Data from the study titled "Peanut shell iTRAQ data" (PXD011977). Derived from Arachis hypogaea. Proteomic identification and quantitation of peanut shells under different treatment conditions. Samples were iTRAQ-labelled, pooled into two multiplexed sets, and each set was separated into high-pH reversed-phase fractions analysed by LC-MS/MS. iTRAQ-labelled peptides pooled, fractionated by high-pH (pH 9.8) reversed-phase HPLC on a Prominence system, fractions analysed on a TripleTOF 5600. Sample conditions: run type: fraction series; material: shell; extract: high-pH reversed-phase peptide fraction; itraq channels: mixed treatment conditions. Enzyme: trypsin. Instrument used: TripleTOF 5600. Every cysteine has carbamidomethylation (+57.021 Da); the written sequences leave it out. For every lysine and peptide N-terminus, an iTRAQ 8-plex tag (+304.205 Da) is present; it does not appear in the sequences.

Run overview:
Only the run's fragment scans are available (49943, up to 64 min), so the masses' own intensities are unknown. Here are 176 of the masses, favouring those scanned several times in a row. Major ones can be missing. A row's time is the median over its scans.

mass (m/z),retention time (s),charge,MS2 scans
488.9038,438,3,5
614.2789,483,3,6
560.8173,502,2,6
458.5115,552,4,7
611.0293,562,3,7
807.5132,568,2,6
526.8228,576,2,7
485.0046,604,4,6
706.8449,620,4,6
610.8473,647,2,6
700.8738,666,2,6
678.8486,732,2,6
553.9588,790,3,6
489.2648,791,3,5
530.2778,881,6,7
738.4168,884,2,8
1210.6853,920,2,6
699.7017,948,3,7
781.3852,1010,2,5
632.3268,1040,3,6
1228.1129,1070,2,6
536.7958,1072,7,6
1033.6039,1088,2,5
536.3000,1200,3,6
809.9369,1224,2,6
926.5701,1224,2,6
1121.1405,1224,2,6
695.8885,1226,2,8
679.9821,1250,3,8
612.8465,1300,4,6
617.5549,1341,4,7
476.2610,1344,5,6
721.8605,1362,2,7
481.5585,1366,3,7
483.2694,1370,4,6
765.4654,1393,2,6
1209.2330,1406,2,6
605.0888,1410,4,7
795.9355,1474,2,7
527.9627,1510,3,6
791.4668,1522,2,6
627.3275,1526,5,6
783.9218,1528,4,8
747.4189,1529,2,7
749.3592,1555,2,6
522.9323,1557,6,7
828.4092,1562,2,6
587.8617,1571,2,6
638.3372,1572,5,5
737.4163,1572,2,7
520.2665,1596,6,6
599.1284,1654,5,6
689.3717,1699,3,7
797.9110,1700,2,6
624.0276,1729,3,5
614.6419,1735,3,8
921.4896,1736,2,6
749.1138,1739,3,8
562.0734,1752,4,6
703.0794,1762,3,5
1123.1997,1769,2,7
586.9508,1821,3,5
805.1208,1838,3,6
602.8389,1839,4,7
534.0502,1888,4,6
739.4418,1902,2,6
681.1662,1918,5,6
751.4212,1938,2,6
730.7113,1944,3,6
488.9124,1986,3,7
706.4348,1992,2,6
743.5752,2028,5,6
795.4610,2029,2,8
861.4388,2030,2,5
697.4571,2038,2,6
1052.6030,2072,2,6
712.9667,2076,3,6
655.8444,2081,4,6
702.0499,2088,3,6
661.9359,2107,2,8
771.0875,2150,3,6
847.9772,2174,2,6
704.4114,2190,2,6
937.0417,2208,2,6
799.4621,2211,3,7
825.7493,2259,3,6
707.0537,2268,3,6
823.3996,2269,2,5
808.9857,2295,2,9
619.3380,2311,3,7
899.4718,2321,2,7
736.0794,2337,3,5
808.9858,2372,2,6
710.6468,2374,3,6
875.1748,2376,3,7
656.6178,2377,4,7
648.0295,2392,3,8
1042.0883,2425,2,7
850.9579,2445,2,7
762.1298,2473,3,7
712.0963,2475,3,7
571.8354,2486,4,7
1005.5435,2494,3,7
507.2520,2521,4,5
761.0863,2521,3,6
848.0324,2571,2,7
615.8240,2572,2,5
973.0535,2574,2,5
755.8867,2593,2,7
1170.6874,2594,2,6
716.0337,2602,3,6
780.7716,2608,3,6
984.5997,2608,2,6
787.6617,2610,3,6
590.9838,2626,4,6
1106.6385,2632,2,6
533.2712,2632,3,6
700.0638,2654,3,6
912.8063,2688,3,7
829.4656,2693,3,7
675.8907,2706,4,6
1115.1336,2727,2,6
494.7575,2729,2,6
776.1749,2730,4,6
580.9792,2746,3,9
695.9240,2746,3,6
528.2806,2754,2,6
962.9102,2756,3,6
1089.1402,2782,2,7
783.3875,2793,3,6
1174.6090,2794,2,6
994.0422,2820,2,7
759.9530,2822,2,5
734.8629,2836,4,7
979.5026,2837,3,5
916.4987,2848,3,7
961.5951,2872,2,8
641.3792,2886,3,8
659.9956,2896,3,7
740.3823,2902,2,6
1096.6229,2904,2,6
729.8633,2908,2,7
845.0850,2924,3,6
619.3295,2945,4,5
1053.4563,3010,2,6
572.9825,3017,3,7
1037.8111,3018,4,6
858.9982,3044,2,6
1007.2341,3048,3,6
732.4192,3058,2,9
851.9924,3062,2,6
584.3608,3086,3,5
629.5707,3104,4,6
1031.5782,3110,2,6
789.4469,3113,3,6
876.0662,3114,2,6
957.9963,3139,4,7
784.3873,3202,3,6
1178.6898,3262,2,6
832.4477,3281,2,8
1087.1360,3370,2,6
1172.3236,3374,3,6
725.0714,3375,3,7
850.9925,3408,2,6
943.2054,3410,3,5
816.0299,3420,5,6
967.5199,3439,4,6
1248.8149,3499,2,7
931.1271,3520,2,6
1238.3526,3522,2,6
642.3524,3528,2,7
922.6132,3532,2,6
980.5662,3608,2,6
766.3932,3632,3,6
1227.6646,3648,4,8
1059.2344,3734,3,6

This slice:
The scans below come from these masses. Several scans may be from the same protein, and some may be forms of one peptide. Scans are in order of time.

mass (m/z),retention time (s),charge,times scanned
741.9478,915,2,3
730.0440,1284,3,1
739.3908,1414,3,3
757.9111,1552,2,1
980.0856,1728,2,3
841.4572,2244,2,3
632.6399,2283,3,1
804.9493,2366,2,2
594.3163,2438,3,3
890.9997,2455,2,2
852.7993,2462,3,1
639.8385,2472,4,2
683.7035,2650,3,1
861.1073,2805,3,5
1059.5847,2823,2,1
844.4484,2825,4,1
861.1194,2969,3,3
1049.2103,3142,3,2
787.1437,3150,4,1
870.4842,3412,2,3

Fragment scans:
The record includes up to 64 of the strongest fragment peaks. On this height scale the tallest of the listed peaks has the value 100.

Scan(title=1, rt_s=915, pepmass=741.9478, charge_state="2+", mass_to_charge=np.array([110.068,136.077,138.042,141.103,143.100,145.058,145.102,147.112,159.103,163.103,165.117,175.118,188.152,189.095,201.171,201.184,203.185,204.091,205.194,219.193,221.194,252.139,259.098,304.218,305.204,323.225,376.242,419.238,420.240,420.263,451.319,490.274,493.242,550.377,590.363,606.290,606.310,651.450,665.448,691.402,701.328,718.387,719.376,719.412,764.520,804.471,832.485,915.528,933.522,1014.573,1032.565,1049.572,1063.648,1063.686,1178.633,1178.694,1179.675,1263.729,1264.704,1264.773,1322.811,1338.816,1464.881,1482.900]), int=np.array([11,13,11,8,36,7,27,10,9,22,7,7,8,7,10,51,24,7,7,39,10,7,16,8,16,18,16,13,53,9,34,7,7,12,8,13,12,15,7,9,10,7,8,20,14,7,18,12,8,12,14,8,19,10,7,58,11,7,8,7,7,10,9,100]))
Ion assignments: 420.240 is b1 | 451.319 is y1 | 550.377 is y2 | 606.310 is b3 | 719.376 is b4 | 764.520 is y4 | 832.485 is b5 | 933.522 is b6 | 1014.573 is b7-H2O | 1063.648 is y7 | 1482.900 is parent
Top hit: N(deam)GEILTVK
Confidence: 99%
Other candidates: none close

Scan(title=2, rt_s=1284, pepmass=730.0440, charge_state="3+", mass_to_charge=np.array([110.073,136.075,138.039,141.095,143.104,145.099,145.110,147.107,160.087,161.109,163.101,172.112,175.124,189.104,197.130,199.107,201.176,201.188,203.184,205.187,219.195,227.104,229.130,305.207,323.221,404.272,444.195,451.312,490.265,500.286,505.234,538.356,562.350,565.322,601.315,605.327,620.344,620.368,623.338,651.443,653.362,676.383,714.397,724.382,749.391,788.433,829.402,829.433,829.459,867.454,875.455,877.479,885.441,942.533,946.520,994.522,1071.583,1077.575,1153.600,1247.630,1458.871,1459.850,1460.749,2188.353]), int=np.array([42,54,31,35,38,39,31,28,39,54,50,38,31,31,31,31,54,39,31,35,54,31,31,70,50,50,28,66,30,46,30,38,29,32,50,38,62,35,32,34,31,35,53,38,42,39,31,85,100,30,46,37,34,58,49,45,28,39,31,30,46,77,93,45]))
Ion assignments: 500.286 is y4 | 620.344 is b3 | 724.382 is parent-NH3+++ | 829.433 is y7 | 942.533 is y8 | 946.520 is b7 | 1071.583 is y9
Top hit: VTDPTGAGGGEIDITPVER
Confidence: 90%
Other candidates: none close

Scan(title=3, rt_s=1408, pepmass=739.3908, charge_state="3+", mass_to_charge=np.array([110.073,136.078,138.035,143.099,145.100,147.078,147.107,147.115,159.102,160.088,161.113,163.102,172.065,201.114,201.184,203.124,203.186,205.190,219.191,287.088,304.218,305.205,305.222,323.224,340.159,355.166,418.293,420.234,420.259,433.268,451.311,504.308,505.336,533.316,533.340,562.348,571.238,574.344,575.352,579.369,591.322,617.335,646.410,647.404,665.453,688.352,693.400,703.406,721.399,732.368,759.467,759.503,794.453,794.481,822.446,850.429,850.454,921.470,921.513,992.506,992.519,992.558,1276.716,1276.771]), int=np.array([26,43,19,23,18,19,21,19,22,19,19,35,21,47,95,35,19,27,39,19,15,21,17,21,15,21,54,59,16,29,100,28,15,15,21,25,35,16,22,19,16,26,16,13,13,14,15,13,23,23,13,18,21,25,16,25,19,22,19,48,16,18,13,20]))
Ion assignments: 418.293 is b1 | 451.311 is y1 | 505.336 is b2 | 562.348 is y2-NH3 | 574.344 is b3-H2O | 579.369 is y2 | 693.400 is a4 | 703.406 is b4-H2O | 721.399 is b4 | 794.481 is y4 | 822.446 is a5 | 850.454 is b5 | 921.470 is b6 | 992.519 is b7
Top hit: ISSEEAAMEGISQQK
Confidence: 99%
Other candidates: none close

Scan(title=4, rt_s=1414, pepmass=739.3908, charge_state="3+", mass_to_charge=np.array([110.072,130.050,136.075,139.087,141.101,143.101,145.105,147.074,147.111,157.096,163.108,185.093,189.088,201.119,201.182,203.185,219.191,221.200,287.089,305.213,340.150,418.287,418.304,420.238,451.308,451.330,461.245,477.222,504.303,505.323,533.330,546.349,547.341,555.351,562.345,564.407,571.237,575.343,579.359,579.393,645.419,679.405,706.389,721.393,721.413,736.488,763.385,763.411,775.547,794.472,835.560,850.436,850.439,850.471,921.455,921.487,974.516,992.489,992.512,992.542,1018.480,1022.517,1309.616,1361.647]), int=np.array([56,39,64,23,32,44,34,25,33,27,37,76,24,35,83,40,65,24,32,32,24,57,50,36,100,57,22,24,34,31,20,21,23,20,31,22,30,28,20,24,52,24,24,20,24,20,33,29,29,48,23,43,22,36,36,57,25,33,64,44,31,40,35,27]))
The same precursor as scan 3 and at about the same time. The peaks in common include scan 3's b1, b4, b5, b6, b7 and y4.
Ion assignments: 305.213 is intact tag | 418.304 is b1 | 505.323 is b2 | 562.345 is y2-NH3 | 721.413 is b4 | 794.472 is y4 | 850.439 is b5 | 921.487 is b6 | 974.516 is b7-H2O | 992.512 is b7 | 1309.616 is b10
Top hit: ISSEEAAMEGISQQK
Confidence: 99%
Other candidates: none close

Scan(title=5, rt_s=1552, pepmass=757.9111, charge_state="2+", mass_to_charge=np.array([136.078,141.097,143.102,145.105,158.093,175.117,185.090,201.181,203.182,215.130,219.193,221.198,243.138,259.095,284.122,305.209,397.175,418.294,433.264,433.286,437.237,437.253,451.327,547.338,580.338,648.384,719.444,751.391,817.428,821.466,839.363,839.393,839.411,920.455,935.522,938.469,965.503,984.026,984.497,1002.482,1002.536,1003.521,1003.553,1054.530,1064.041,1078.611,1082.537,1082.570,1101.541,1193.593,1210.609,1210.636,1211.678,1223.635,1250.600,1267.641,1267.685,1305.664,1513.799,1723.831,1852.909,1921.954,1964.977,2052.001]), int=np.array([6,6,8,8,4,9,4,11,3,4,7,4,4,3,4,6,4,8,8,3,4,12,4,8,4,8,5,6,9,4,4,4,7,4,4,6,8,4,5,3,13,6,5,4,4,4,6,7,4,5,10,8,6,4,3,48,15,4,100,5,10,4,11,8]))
Ion assignments: 136.078 is Y immonium | 158.093 is y1-NH3 | 175.117 is y1 | 433.264 is b1 | 437.253 is y3 | 580.338 is b2 | 751.391 is b4 | 821.466 is y7 | 1082.570 is y9
Top hit: QFNGLVDVYR
Confidence: 90%
Other candidates: none close

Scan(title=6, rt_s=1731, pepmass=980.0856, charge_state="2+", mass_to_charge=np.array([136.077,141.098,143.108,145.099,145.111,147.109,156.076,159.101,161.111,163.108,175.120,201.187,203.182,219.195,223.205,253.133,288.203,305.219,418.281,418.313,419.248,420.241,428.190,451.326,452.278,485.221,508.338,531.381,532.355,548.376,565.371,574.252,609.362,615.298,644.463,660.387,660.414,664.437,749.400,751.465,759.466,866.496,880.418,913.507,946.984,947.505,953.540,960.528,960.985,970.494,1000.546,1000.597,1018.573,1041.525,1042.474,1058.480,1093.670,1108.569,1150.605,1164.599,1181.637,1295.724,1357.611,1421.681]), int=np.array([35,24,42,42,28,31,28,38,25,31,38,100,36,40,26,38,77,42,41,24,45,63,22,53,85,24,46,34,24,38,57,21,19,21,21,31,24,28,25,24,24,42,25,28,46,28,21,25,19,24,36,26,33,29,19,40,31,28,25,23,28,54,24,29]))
Ion assignments: 451.326 is y1 | 452.278 is b1 | 508.338 is y2 | 565.371 is b2 | 664.437 is b3 | 751.465 is b4 | 866.496 is b5 | 953.540 is b6 | 1093.670 is y9 | 1295.724 is y11
Top hit: FLVSN(deam)SAAGSVIGK
Confidence: 80%
Other candidates: none close

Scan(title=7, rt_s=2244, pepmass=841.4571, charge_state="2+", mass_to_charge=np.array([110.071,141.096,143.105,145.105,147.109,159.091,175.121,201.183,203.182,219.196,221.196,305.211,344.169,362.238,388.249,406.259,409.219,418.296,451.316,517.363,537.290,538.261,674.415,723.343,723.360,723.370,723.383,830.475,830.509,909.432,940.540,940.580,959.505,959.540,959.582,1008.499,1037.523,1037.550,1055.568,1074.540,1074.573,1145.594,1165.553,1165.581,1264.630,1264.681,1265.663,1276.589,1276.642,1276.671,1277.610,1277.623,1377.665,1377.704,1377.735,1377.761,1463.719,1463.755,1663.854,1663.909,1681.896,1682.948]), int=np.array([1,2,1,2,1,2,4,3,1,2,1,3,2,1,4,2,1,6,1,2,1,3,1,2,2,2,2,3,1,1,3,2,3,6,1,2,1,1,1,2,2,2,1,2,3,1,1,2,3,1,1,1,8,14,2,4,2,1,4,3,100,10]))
Ion assignments: 159.091 is W immonium | 175.121 is y1 | 305.211 is intact tag | 344.169 is y2-NH3 | 406.259 is b1 | 537.290 is b2 | 723.370 is b4 | 830.475 is y7 | 909.432 is b6 | 959.540 is y8 | 1008.499 is b7 | 1074.573 is y9 | 1145.594 is y10 | 1276.642 is y11 | 1681.896 is parent
Top hit: TMADEGVISLWR
Confidence: 90%
Other candidates: none close

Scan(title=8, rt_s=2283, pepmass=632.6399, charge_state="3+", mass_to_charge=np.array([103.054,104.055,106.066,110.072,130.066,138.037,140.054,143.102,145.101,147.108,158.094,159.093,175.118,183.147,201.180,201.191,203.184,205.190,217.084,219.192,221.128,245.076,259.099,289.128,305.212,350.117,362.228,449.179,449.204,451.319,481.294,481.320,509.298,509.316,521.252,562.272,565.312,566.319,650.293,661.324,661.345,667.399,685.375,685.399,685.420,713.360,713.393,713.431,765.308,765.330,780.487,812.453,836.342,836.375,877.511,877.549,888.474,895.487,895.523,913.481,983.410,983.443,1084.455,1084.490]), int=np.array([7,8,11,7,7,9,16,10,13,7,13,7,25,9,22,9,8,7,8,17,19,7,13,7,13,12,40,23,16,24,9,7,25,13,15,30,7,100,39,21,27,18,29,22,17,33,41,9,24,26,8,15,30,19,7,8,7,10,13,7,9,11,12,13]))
Ion assignments: 104.055 is M immonium | 158.094 is y1-NH3 | 175.118 is y1 | 289.128 is y2-NH3 | 305.212 is intact tag | 362.228 is b1 | 509.298 is b2 | 521.252 is y4 | 566.319 is b3 | 650.293 is y5 | 713.393 is b4 | 765.330 is y6 | 812.453 is b5 | 836.342 is y7 | 895.487 is b6-H2O | 983.410 is y8 | 1084.490 is y9
Top hit: GFGFVTFAN(deam)EQSMR
Confidence: 99%
Other candidates: none close

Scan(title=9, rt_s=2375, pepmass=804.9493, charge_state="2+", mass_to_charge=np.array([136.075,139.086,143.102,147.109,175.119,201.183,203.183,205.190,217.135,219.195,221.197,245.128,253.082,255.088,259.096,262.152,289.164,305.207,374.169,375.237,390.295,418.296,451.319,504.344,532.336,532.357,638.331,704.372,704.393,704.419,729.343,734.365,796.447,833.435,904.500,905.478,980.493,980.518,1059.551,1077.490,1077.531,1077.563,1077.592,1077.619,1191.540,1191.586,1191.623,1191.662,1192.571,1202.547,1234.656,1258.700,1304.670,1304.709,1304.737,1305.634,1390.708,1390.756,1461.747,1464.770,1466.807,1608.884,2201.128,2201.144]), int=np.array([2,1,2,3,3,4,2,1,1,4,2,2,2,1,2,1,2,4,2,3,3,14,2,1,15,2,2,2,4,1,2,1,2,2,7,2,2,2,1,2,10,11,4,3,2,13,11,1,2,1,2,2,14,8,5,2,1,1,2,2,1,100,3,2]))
Ion assignments: 175.119 is y1 | 245.128 is y2-NH3 | 262.152 is y2 | 374.169 is PFE internal | 375.237 is y3 | 390.295 is a1 | 418.296 is b1 | 504.344 is a2 | 532.336 is b2 | 704.393 is y6 | 796.447 is parent-NH3++ | 833.435 is y7 | 980.493 is y8 | 1059.551 is y9-H2O | 1077.563 is y9 | 1191.586 is y10 | 1234.656 is b8 | 1608.884 is parent
Top hit: LNPFESLELSR
Confidence: 99%
Other candidates: none close

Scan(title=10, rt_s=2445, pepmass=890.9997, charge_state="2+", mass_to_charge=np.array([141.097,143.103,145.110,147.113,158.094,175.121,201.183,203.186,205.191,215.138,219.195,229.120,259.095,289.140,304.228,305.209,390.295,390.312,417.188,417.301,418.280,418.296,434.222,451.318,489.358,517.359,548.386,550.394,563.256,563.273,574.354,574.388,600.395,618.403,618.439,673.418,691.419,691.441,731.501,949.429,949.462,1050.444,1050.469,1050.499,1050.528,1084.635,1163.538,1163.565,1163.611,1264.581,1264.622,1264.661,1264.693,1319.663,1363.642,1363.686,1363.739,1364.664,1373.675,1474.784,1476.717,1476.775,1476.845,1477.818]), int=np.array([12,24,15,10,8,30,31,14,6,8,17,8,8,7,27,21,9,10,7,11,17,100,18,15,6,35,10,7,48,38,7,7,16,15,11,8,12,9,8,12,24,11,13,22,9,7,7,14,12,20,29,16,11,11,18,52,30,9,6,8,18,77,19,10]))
Ion assignments: 158.094 is y1-NH3 | 175.121 is y1 | 305.209 is intact tag | 390.295 is a1 | 417.188 is y3-NH3 | 418.296 is b1 | 434.222 is y3 | 517.359 is b2 | 563.256 is y4 | 600.395 is b3-H2O | 618.403 is b3 | 731.501 is b4 | 949.429 is y8 | 1050.499 is y9 | 1163.565 is y10 | 1264.622 is y11 | 1363.686 is y12
Top hit: LVTLTGTLDEQMR
Confidence: 99%
Other candidates: none close

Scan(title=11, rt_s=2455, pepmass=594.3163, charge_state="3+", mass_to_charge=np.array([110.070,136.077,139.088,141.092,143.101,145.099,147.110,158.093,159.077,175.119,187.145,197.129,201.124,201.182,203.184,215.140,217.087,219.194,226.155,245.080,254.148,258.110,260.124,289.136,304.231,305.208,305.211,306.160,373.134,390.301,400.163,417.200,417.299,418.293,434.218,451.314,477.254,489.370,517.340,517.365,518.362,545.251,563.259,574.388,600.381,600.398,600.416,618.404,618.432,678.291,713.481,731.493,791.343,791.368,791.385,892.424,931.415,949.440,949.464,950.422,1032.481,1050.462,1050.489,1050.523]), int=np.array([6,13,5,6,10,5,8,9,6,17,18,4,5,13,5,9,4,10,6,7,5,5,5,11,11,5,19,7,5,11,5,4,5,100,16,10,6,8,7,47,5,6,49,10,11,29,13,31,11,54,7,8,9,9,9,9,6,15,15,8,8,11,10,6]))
Same neutral mass as scan 10, at another charge and at about the same time. Recurring here: that scan's b2, b3, b4, y1, y3, y4, y8 and y9.
Ion assignments: 158.093 is y1-NH3 | 159.077 is TG internal | 175.119 is y1 | 187.145 is TL-CO internal | 197.129 is TL-H2O internal | 201.124 is VT internal | 215.140 is TL internal | 258.110 is EQ internal | 260.124 is TGT internal | 289.136 is y2-NH3 | 305.211 is intact tag | 306.160 is y2 | 373.134 is DEQ internal | 390.301 is a1 | 418.293 is b1 | 434.218 is y3 | 489.370 is a2 | 517.365 is b2 | 545.251 is y4-H2O | 563.259 is y4 | 600.398 is b3-H2O | 618.404 is b3 | 678.291 is y5 | 713.481 is b4-H2O | 731.493 is b4 | 791.368 is y6 | 892.424 is y7 | 931.415 is y8-H2O | 949.440 is y8 | 1032.481 is y9-H2O | 1050.489 is y9
Top hit: LVTLTGTLDEQMR
Confidence: 99%
Other candidates: none close

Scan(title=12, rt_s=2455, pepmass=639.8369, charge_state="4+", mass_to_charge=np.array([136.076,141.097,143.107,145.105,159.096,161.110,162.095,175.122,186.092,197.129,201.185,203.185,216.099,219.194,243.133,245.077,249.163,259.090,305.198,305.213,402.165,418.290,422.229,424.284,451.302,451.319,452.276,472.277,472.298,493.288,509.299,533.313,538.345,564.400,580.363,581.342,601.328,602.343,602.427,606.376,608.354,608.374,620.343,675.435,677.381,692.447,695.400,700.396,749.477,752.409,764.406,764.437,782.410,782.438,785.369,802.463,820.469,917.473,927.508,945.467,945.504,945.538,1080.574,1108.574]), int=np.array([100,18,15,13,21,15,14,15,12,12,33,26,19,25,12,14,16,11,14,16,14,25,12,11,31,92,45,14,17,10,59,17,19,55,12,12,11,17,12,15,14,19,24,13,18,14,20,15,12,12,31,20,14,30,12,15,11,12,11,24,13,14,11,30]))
Ion assignments: 136.076 is Y immonium | 216.099 is TN internal | 243.133 is EL internal | 245.077 is DE internal | 305.213 is intact tag | 424.284 is a1 | 451.319 is y1 | 452.276 is b1 | 509.299 is b2 | 564.400 is y2 | 608.374 is b3 | 675.435 is y3-NH3 | 677.381 is b4-H2O | 692.447 is y3 | 695.400 is b4 | 764.437 is b5-H2O | 782.438 is b5 | 945.504 is b6 | 1108.574 is b7
Top hit: FGVSSYYLTNADELQIK
Confidence: 99%
Other candidates: none close

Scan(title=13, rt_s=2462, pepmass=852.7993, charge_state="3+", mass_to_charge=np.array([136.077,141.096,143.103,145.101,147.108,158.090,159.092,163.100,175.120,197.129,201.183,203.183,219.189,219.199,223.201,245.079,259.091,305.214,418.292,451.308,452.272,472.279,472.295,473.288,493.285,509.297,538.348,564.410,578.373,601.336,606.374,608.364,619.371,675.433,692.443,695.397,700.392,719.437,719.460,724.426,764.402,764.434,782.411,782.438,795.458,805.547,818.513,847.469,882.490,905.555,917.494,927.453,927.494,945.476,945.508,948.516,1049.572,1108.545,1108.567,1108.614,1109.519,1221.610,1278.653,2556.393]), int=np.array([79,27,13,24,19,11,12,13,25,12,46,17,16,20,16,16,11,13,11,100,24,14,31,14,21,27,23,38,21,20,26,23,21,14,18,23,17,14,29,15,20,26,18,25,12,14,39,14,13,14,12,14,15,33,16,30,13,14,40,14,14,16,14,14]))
Same neutral mass as scan 12, at another charge and at about the same time. The peaks in common include scan 12's b2, b3, b4, b5, b6, b7 and y2.
Ion assignments: 136.077 is Y immonium | 305.214 is intact tag | 509.297 is b2 | 564.410 is y2 | 608.364 is b3 | 675.433 is y3-NH3 | 695.397 is b4 | 764.434 is b5-H2O | 782.438 is b5 | 805.547 is y4 | 927.494 is b6-H2O | 945.508 is b6 | 1108.567 is b7 | 2556.393 is parent
Top hit: FGVSSYYLTNADELQIK
Confidence: 99%
Other candidates: none close
Likely also present: TSILVSEEDEEATFVEPSLR [z=3] - 175.120 is y1 | 601.336 is y5 | 606.374 is b3 | 719.460 is b4 | 847.469 is y7 | 948.516 is y8

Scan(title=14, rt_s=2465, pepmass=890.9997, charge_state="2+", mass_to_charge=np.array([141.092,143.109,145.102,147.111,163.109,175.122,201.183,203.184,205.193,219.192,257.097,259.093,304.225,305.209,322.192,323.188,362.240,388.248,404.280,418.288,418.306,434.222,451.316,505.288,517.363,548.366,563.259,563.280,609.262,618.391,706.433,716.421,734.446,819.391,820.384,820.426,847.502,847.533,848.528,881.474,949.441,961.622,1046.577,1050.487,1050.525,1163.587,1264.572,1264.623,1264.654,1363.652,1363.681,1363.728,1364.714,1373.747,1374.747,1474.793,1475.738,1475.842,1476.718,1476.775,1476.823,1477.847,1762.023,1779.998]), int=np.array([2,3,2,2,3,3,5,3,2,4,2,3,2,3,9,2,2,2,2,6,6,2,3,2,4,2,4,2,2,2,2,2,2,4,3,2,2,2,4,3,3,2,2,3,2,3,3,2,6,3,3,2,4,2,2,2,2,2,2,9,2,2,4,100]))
Same precursor as scan 10 and at about the same time. Shared peaks include that scan's y1, y3, y4, y8, y9, y10, y11 and y12.
Ion assignments: 175.122 is y1 | 434.222 is y3 | 517.363 is b2 | 563.259 is y4 | 949.441 is y8 | 1050.487 is y9 | 1163.587 is y10 | 1264.623 is y11 | 1363.681 is y12 | 1475.842 is b11
Top hit: LVTLTGTLDEQMR
Confidence: 90%
Other candidates: none close

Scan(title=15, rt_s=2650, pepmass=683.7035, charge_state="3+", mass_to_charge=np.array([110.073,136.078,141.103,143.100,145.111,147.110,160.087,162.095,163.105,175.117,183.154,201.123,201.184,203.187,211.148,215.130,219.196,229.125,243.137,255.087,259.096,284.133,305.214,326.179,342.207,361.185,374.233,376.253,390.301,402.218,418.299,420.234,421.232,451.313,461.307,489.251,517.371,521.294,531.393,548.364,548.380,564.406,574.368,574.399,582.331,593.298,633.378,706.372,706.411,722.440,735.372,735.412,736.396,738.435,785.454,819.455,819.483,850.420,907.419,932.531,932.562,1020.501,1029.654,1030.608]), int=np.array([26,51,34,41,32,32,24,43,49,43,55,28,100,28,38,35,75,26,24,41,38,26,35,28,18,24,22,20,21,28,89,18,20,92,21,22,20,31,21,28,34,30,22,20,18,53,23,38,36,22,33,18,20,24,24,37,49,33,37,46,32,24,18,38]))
Ion assignments: 175.117 is y1 | 402.218 is y3-NH3 | 489.251 is y4-NH3 | 521.294 is b2 | 593.298 is y5 | 706.372 is y13-H2O++ | 735.372 is b4 | 819.483 is y7 | 850.420 is b5 | 907.419 is b6 | 932.562 is y8 | 1020.501 is b7
Top hit: SEVDN(deam)GLPIIISSPFR
Confidence: 98%
Other candidates: none close

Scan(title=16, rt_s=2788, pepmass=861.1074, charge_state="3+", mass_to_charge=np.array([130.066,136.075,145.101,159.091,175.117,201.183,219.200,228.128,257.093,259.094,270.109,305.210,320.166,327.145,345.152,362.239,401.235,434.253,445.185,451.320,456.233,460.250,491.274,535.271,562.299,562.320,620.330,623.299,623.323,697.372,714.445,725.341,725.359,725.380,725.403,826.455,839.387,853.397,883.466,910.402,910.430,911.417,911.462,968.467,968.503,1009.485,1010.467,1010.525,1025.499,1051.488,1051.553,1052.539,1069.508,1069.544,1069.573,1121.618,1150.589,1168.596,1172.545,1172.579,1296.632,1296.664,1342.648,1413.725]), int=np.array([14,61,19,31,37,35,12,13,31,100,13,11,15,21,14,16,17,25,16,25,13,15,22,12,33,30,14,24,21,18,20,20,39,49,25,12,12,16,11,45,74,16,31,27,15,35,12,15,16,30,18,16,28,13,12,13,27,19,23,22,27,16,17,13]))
Ion assignments: 136.075 is Y immonium | 159.091 is W immonium | 175.117 is y1 | 305.210 is intact tag | 327.145 is WGT-H2O internal | 345.152 is WGT internal | 434.253 is b1 | 460.250 is y4 | 491.274 is b2 | 562.320 is b3 | 623.323 is y5 | 725.380 is b4 | 853.397 is y7 | 910.430 is y8 | 911.462 is b5 | 968.467 is b6 | 1009.485 is y9 | 1069.508 is b7 | 1150.589 is b8-H2O | 1168.596 is b8 | 1172.545 is y10 | 1296.664 is b10 | 1342.648 is y12 | 1413.725 is y13
Top hit: EGAYWGTVAGLYVGTEYGVER
Confidence: 99%
Other candidates: none close

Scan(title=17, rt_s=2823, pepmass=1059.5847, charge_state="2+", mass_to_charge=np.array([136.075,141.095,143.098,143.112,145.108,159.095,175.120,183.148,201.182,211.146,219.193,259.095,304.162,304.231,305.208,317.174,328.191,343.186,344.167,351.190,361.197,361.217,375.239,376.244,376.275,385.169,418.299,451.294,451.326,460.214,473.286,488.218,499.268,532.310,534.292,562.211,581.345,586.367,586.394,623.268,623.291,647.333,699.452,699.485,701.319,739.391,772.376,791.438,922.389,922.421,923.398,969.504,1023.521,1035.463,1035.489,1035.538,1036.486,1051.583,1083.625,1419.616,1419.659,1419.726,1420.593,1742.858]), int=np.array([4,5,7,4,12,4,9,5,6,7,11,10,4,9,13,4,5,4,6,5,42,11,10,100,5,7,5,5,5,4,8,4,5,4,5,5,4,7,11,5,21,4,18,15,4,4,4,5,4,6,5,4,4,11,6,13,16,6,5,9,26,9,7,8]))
Ion assignments: 159.095 is W immonium | 175.120 is y1 | 343.186 is y2-H2O | 344.167 is y2-NH3 | 361.197 is y2 | 376.244 is b1 | 385.169 is PTAD internal | 562.211 is PSDFD internal | 586.394 is b3 | 623.291 is y4 | 701.319 is y12-H2O++ | 922.421 is y7 | 1035.489 is y8 | 1083.625 is b8 | 1419.659 is y12 | 1742.858 is y15
Top hit: APILPTADLPSDFDWR
Confidence: 99%
Other candidates: none close

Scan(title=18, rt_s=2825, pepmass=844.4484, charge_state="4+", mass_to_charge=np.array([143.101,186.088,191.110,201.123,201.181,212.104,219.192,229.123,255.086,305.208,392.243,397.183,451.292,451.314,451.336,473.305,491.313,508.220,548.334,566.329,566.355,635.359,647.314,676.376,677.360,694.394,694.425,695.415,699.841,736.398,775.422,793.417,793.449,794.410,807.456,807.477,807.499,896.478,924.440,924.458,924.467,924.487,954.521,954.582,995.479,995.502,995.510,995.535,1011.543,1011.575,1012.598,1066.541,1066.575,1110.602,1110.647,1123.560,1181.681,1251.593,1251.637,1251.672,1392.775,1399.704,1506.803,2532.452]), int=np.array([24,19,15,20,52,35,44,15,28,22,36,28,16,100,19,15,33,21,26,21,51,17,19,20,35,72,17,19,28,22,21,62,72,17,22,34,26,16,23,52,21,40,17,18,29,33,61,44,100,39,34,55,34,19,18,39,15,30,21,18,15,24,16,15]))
Ion assignments: 212.104 is GGP internal | 392.243 is b1 | 451.314 is y1 | 473.305 is b2-H2O | 491.313 is b2 | 548.334 is b3 | 566.355 is y2 | 635.359 is b4 | 694.394 is y3 | 775.422 is b6-H2O | 793.449 is b6 | 807.477 is y4 | 896.478 is a7 | 924.467 is b7 | 995.510 is b8 | 1011.575 is y6 | 1066.541 is b9 | 1110.647 is y7 | 1123.560 is b10 | 1181.681 is y8 | 1251.637 is b11 | 1392.775 is y10 | 1506.803 is y12
Top hit: SVGSTGMAAGQFLDLEGGPNAVGFIQDK
Confidence: 99%
Other candidates: none close

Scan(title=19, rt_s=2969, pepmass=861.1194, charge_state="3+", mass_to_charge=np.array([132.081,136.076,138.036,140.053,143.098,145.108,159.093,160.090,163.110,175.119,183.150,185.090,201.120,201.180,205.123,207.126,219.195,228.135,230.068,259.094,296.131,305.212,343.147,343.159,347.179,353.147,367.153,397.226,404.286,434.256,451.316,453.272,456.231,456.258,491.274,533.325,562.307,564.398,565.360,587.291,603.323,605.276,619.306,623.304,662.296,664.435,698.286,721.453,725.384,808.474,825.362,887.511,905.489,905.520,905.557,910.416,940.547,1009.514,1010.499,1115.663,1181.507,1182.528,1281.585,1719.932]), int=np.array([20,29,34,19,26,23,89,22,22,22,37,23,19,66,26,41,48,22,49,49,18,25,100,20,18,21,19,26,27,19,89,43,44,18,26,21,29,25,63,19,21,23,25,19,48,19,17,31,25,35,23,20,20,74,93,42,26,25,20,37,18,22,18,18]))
The same precursor as scan 16, but 3 min later. Recurring here: scan 16's b1, b2, b3, b4, y1 and y8.
Ion assignments: 136.076 is Y immonium | 159.093 is W immonium | 175.119 is y1 | 305.212 is intact tag | 434.256 is b1 | 491.274 is b2 | 562.307 is b3 | 623.304 is y5 | 725.384 is b4 | 910.416 is y8 | 1009.514 is y9 | 1010.499 is y18++
Top hit: EGAYWGTVAGLYVGTEYGVER
Confidence: 90%
Other candidates: none close

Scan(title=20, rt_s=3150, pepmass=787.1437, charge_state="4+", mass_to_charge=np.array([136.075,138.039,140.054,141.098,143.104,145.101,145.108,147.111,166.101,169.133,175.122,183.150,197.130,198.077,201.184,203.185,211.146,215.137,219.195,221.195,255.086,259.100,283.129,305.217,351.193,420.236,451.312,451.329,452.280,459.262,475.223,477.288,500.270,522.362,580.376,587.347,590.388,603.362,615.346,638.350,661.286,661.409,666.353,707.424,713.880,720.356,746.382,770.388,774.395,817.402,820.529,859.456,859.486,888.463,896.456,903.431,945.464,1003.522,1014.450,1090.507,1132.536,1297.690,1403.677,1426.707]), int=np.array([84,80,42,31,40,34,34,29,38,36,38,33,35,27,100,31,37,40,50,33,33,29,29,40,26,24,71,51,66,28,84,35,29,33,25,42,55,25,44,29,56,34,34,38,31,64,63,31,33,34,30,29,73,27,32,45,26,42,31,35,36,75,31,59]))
Ion assignments: 136.075 is Y immonium | 175.122 is y1 | 452.280 is b1 | 475.223 is y4 | 587.347 is a2 | 615.346 is b2 | 661.286 is y6 | 720.356 is y13++ | 746.382 is b3 | 888.463 is b5 | 903.431 is y8 | 1014.450 is y9-NH3 | 1090.507 is b7 | 1132.536 is y10
Top hit: FYMAADSYSGIPVPPITQEIADGNER
Confidence: 90%
Other candidates: none close

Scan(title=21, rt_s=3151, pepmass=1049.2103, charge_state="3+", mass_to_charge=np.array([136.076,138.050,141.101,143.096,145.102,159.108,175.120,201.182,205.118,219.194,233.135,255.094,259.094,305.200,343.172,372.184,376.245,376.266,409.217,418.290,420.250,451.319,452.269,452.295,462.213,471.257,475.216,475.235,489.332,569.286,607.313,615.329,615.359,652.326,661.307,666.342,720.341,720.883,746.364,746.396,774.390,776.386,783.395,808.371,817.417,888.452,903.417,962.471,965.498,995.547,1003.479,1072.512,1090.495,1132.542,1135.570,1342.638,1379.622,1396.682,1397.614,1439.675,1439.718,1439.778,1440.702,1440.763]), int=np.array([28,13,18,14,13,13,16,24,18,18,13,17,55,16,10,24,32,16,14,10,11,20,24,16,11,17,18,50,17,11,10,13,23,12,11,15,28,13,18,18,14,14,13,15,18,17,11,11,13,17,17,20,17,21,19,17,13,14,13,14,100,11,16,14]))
Same neutral mass as scan 20, in a different charge state and at about the same time. Shared peaks include that scan's b3, b5, y1, y4, y8 and y10.
Ion assignments: 136.076 is Y immonium | 175.120 is y1 | 475.235 is y4 | 666.342 is PPITQE internal | 746.396 is b3 | 817.417 is b4 | 888.452 is b5 | 903.417 is y8 | 1003.479 is b6 | 1072.512 is b7-H2O | 1132.542 is y10 | 1342.638 is y12 | 1379.622 is b10-H2O | 1397.614 is b10 | 1439.718 is y13
Top hit: FYMAADSYSGIPVPPITQEIADGNER
Confidence: 90%
Other candidates: none close

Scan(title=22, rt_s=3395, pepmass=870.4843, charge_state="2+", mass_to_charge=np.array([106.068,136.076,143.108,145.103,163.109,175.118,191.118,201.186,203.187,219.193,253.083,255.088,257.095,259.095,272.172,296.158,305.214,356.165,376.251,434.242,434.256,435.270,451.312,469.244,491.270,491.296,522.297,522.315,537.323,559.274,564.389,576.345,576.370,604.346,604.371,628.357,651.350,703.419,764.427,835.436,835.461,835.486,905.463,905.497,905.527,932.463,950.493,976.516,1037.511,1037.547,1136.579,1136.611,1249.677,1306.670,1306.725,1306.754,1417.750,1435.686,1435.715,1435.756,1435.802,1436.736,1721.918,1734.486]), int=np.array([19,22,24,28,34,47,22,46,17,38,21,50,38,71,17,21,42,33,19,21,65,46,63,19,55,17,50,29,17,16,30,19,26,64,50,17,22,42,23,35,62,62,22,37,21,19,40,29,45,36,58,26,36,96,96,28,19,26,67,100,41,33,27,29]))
Ion assignments: 175.118 is y1 | 305.214 is intact tag | 434.256 is b1 | 435.270 is y3 | 491.270 is b2 | 522.297 is y4 | 576.370 is a3 | 604.371 is b3 | 651.350 is y5 | 703.419 is b4 | 764.427 is y6 | 835.461 is y7 | 905.497 is b6 | 950.493 is y8 | 976.516 is b7 | 1037.511 is y9 | 1136.579 is y10 | 1249.677 is y11 | 1306.725 is y12
Top hit: EGLVSDAIESFIR
Confidence: 99%
Other candidates: none close

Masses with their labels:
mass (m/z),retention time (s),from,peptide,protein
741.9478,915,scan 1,N(deam)GEILTVK,Agglutinin (A0A444XSM6)
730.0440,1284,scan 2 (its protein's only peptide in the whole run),VTDPTGAGGGEIDITPVER,Low-temperature-induced 65 kDa protein (A0A445CZ83) (rests on one peptide)
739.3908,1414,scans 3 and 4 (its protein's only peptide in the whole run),ISSEEAAMEGISQQK,Protein FATTY ACID EXPORT 1 (A0A445CLP7) (rests on one peptide)
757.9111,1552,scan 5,QFNGLVDVYR,"ADP,ATP carrier protein (A0A445BYZ0)"
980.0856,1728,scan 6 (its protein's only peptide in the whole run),FLVSN(deam)SAAGSVIGK (uncertain),"K Homology domain-containing protein (A0A444XRP0), if the peptide is right (rests on one peptide)"
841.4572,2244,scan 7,TMADEGVISLWR,"ADP,ATP carrier protein (A0A445BYZ0)"
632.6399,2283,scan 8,GFGFVTFAN(deam)EQSMR,a variant or close relative of RRM domain-containing protein (A0A445CFS4)
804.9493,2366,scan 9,LNPFESLELSR,a variant or close relative of Clathrin heavy chain (A0A445C5B9)
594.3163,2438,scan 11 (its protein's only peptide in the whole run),LVTLTGTLDEQMR,K Homology domain-containing protein (A0A444XRP0) (rests on one peptide)
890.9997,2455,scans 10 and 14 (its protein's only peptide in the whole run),LVTLTGTLDEQMR,K Homology domain-containing protein (A0A444XRP0) (rests on one peptide)
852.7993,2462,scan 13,FGVSSYYLTNADELQIK,glutamate synthase (NADH) (A0A445CAS1)
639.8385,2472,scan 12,FGVSSYYLTNADELQIK,glutamate synthase (NADH) (A0A445CAS1)
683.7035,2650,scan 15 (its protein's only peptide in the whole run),SEVDN(deam)GLPIIISSPFR,Uncharacterized protein (A0A445BNE7) (rests on one peptide)
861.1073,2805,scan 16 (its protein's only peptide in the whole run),EGAYWGTVAGLYVGTEYGVER,Outer envelope pore protein (A0A445BW01) (rests on one peptide)
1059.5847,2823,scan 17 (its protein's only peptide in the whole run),APILPTADLPSDFDWR,Cysteine proteinase (A0A445A8I2) (rests on one peptide)
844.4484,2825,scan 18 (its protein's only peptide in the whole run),SVGSTGMAAGQFLDLEGGPNAVGFIQDK,Uncharacterized protein (A0A444ZST8) (rests on one peptide)
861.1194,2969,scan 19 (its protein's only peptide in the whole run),EGAYWGTVAGLYVGTEYGVER,Outer envelope pore protein (A0A445BW01) (rests on one peptide)
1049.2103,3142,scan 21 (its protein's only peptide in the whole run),FYMAADSYSGIPVPPITQEIADGNER,Serine carboxypeptidase-like (A0A445EBI8) (rests on one peptide)
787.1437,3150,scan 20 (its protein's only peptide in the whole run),FYMAADSYSGIPVPPITQEIADGNER,Serine carboxypeptidase-like (A0A445EBI8) (rests on one peptide)
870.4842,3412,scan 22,EGLVSDAIESFIR,Clathrin heavy chain (A0A445C5B9)

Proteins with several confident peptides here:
- Scans 5 and 7: 2 peptides of ADP,ATP carrier protein (Ahy_A08g040348, A0A445BYZ0). These scans cover residues 448-459 and 541-550 of its 694 residues.
- Scans 9 and 22: 2 peptides of Clathrin heavy chain (Ahy_A07g031850, A0A445C5B9) or of its close relatives.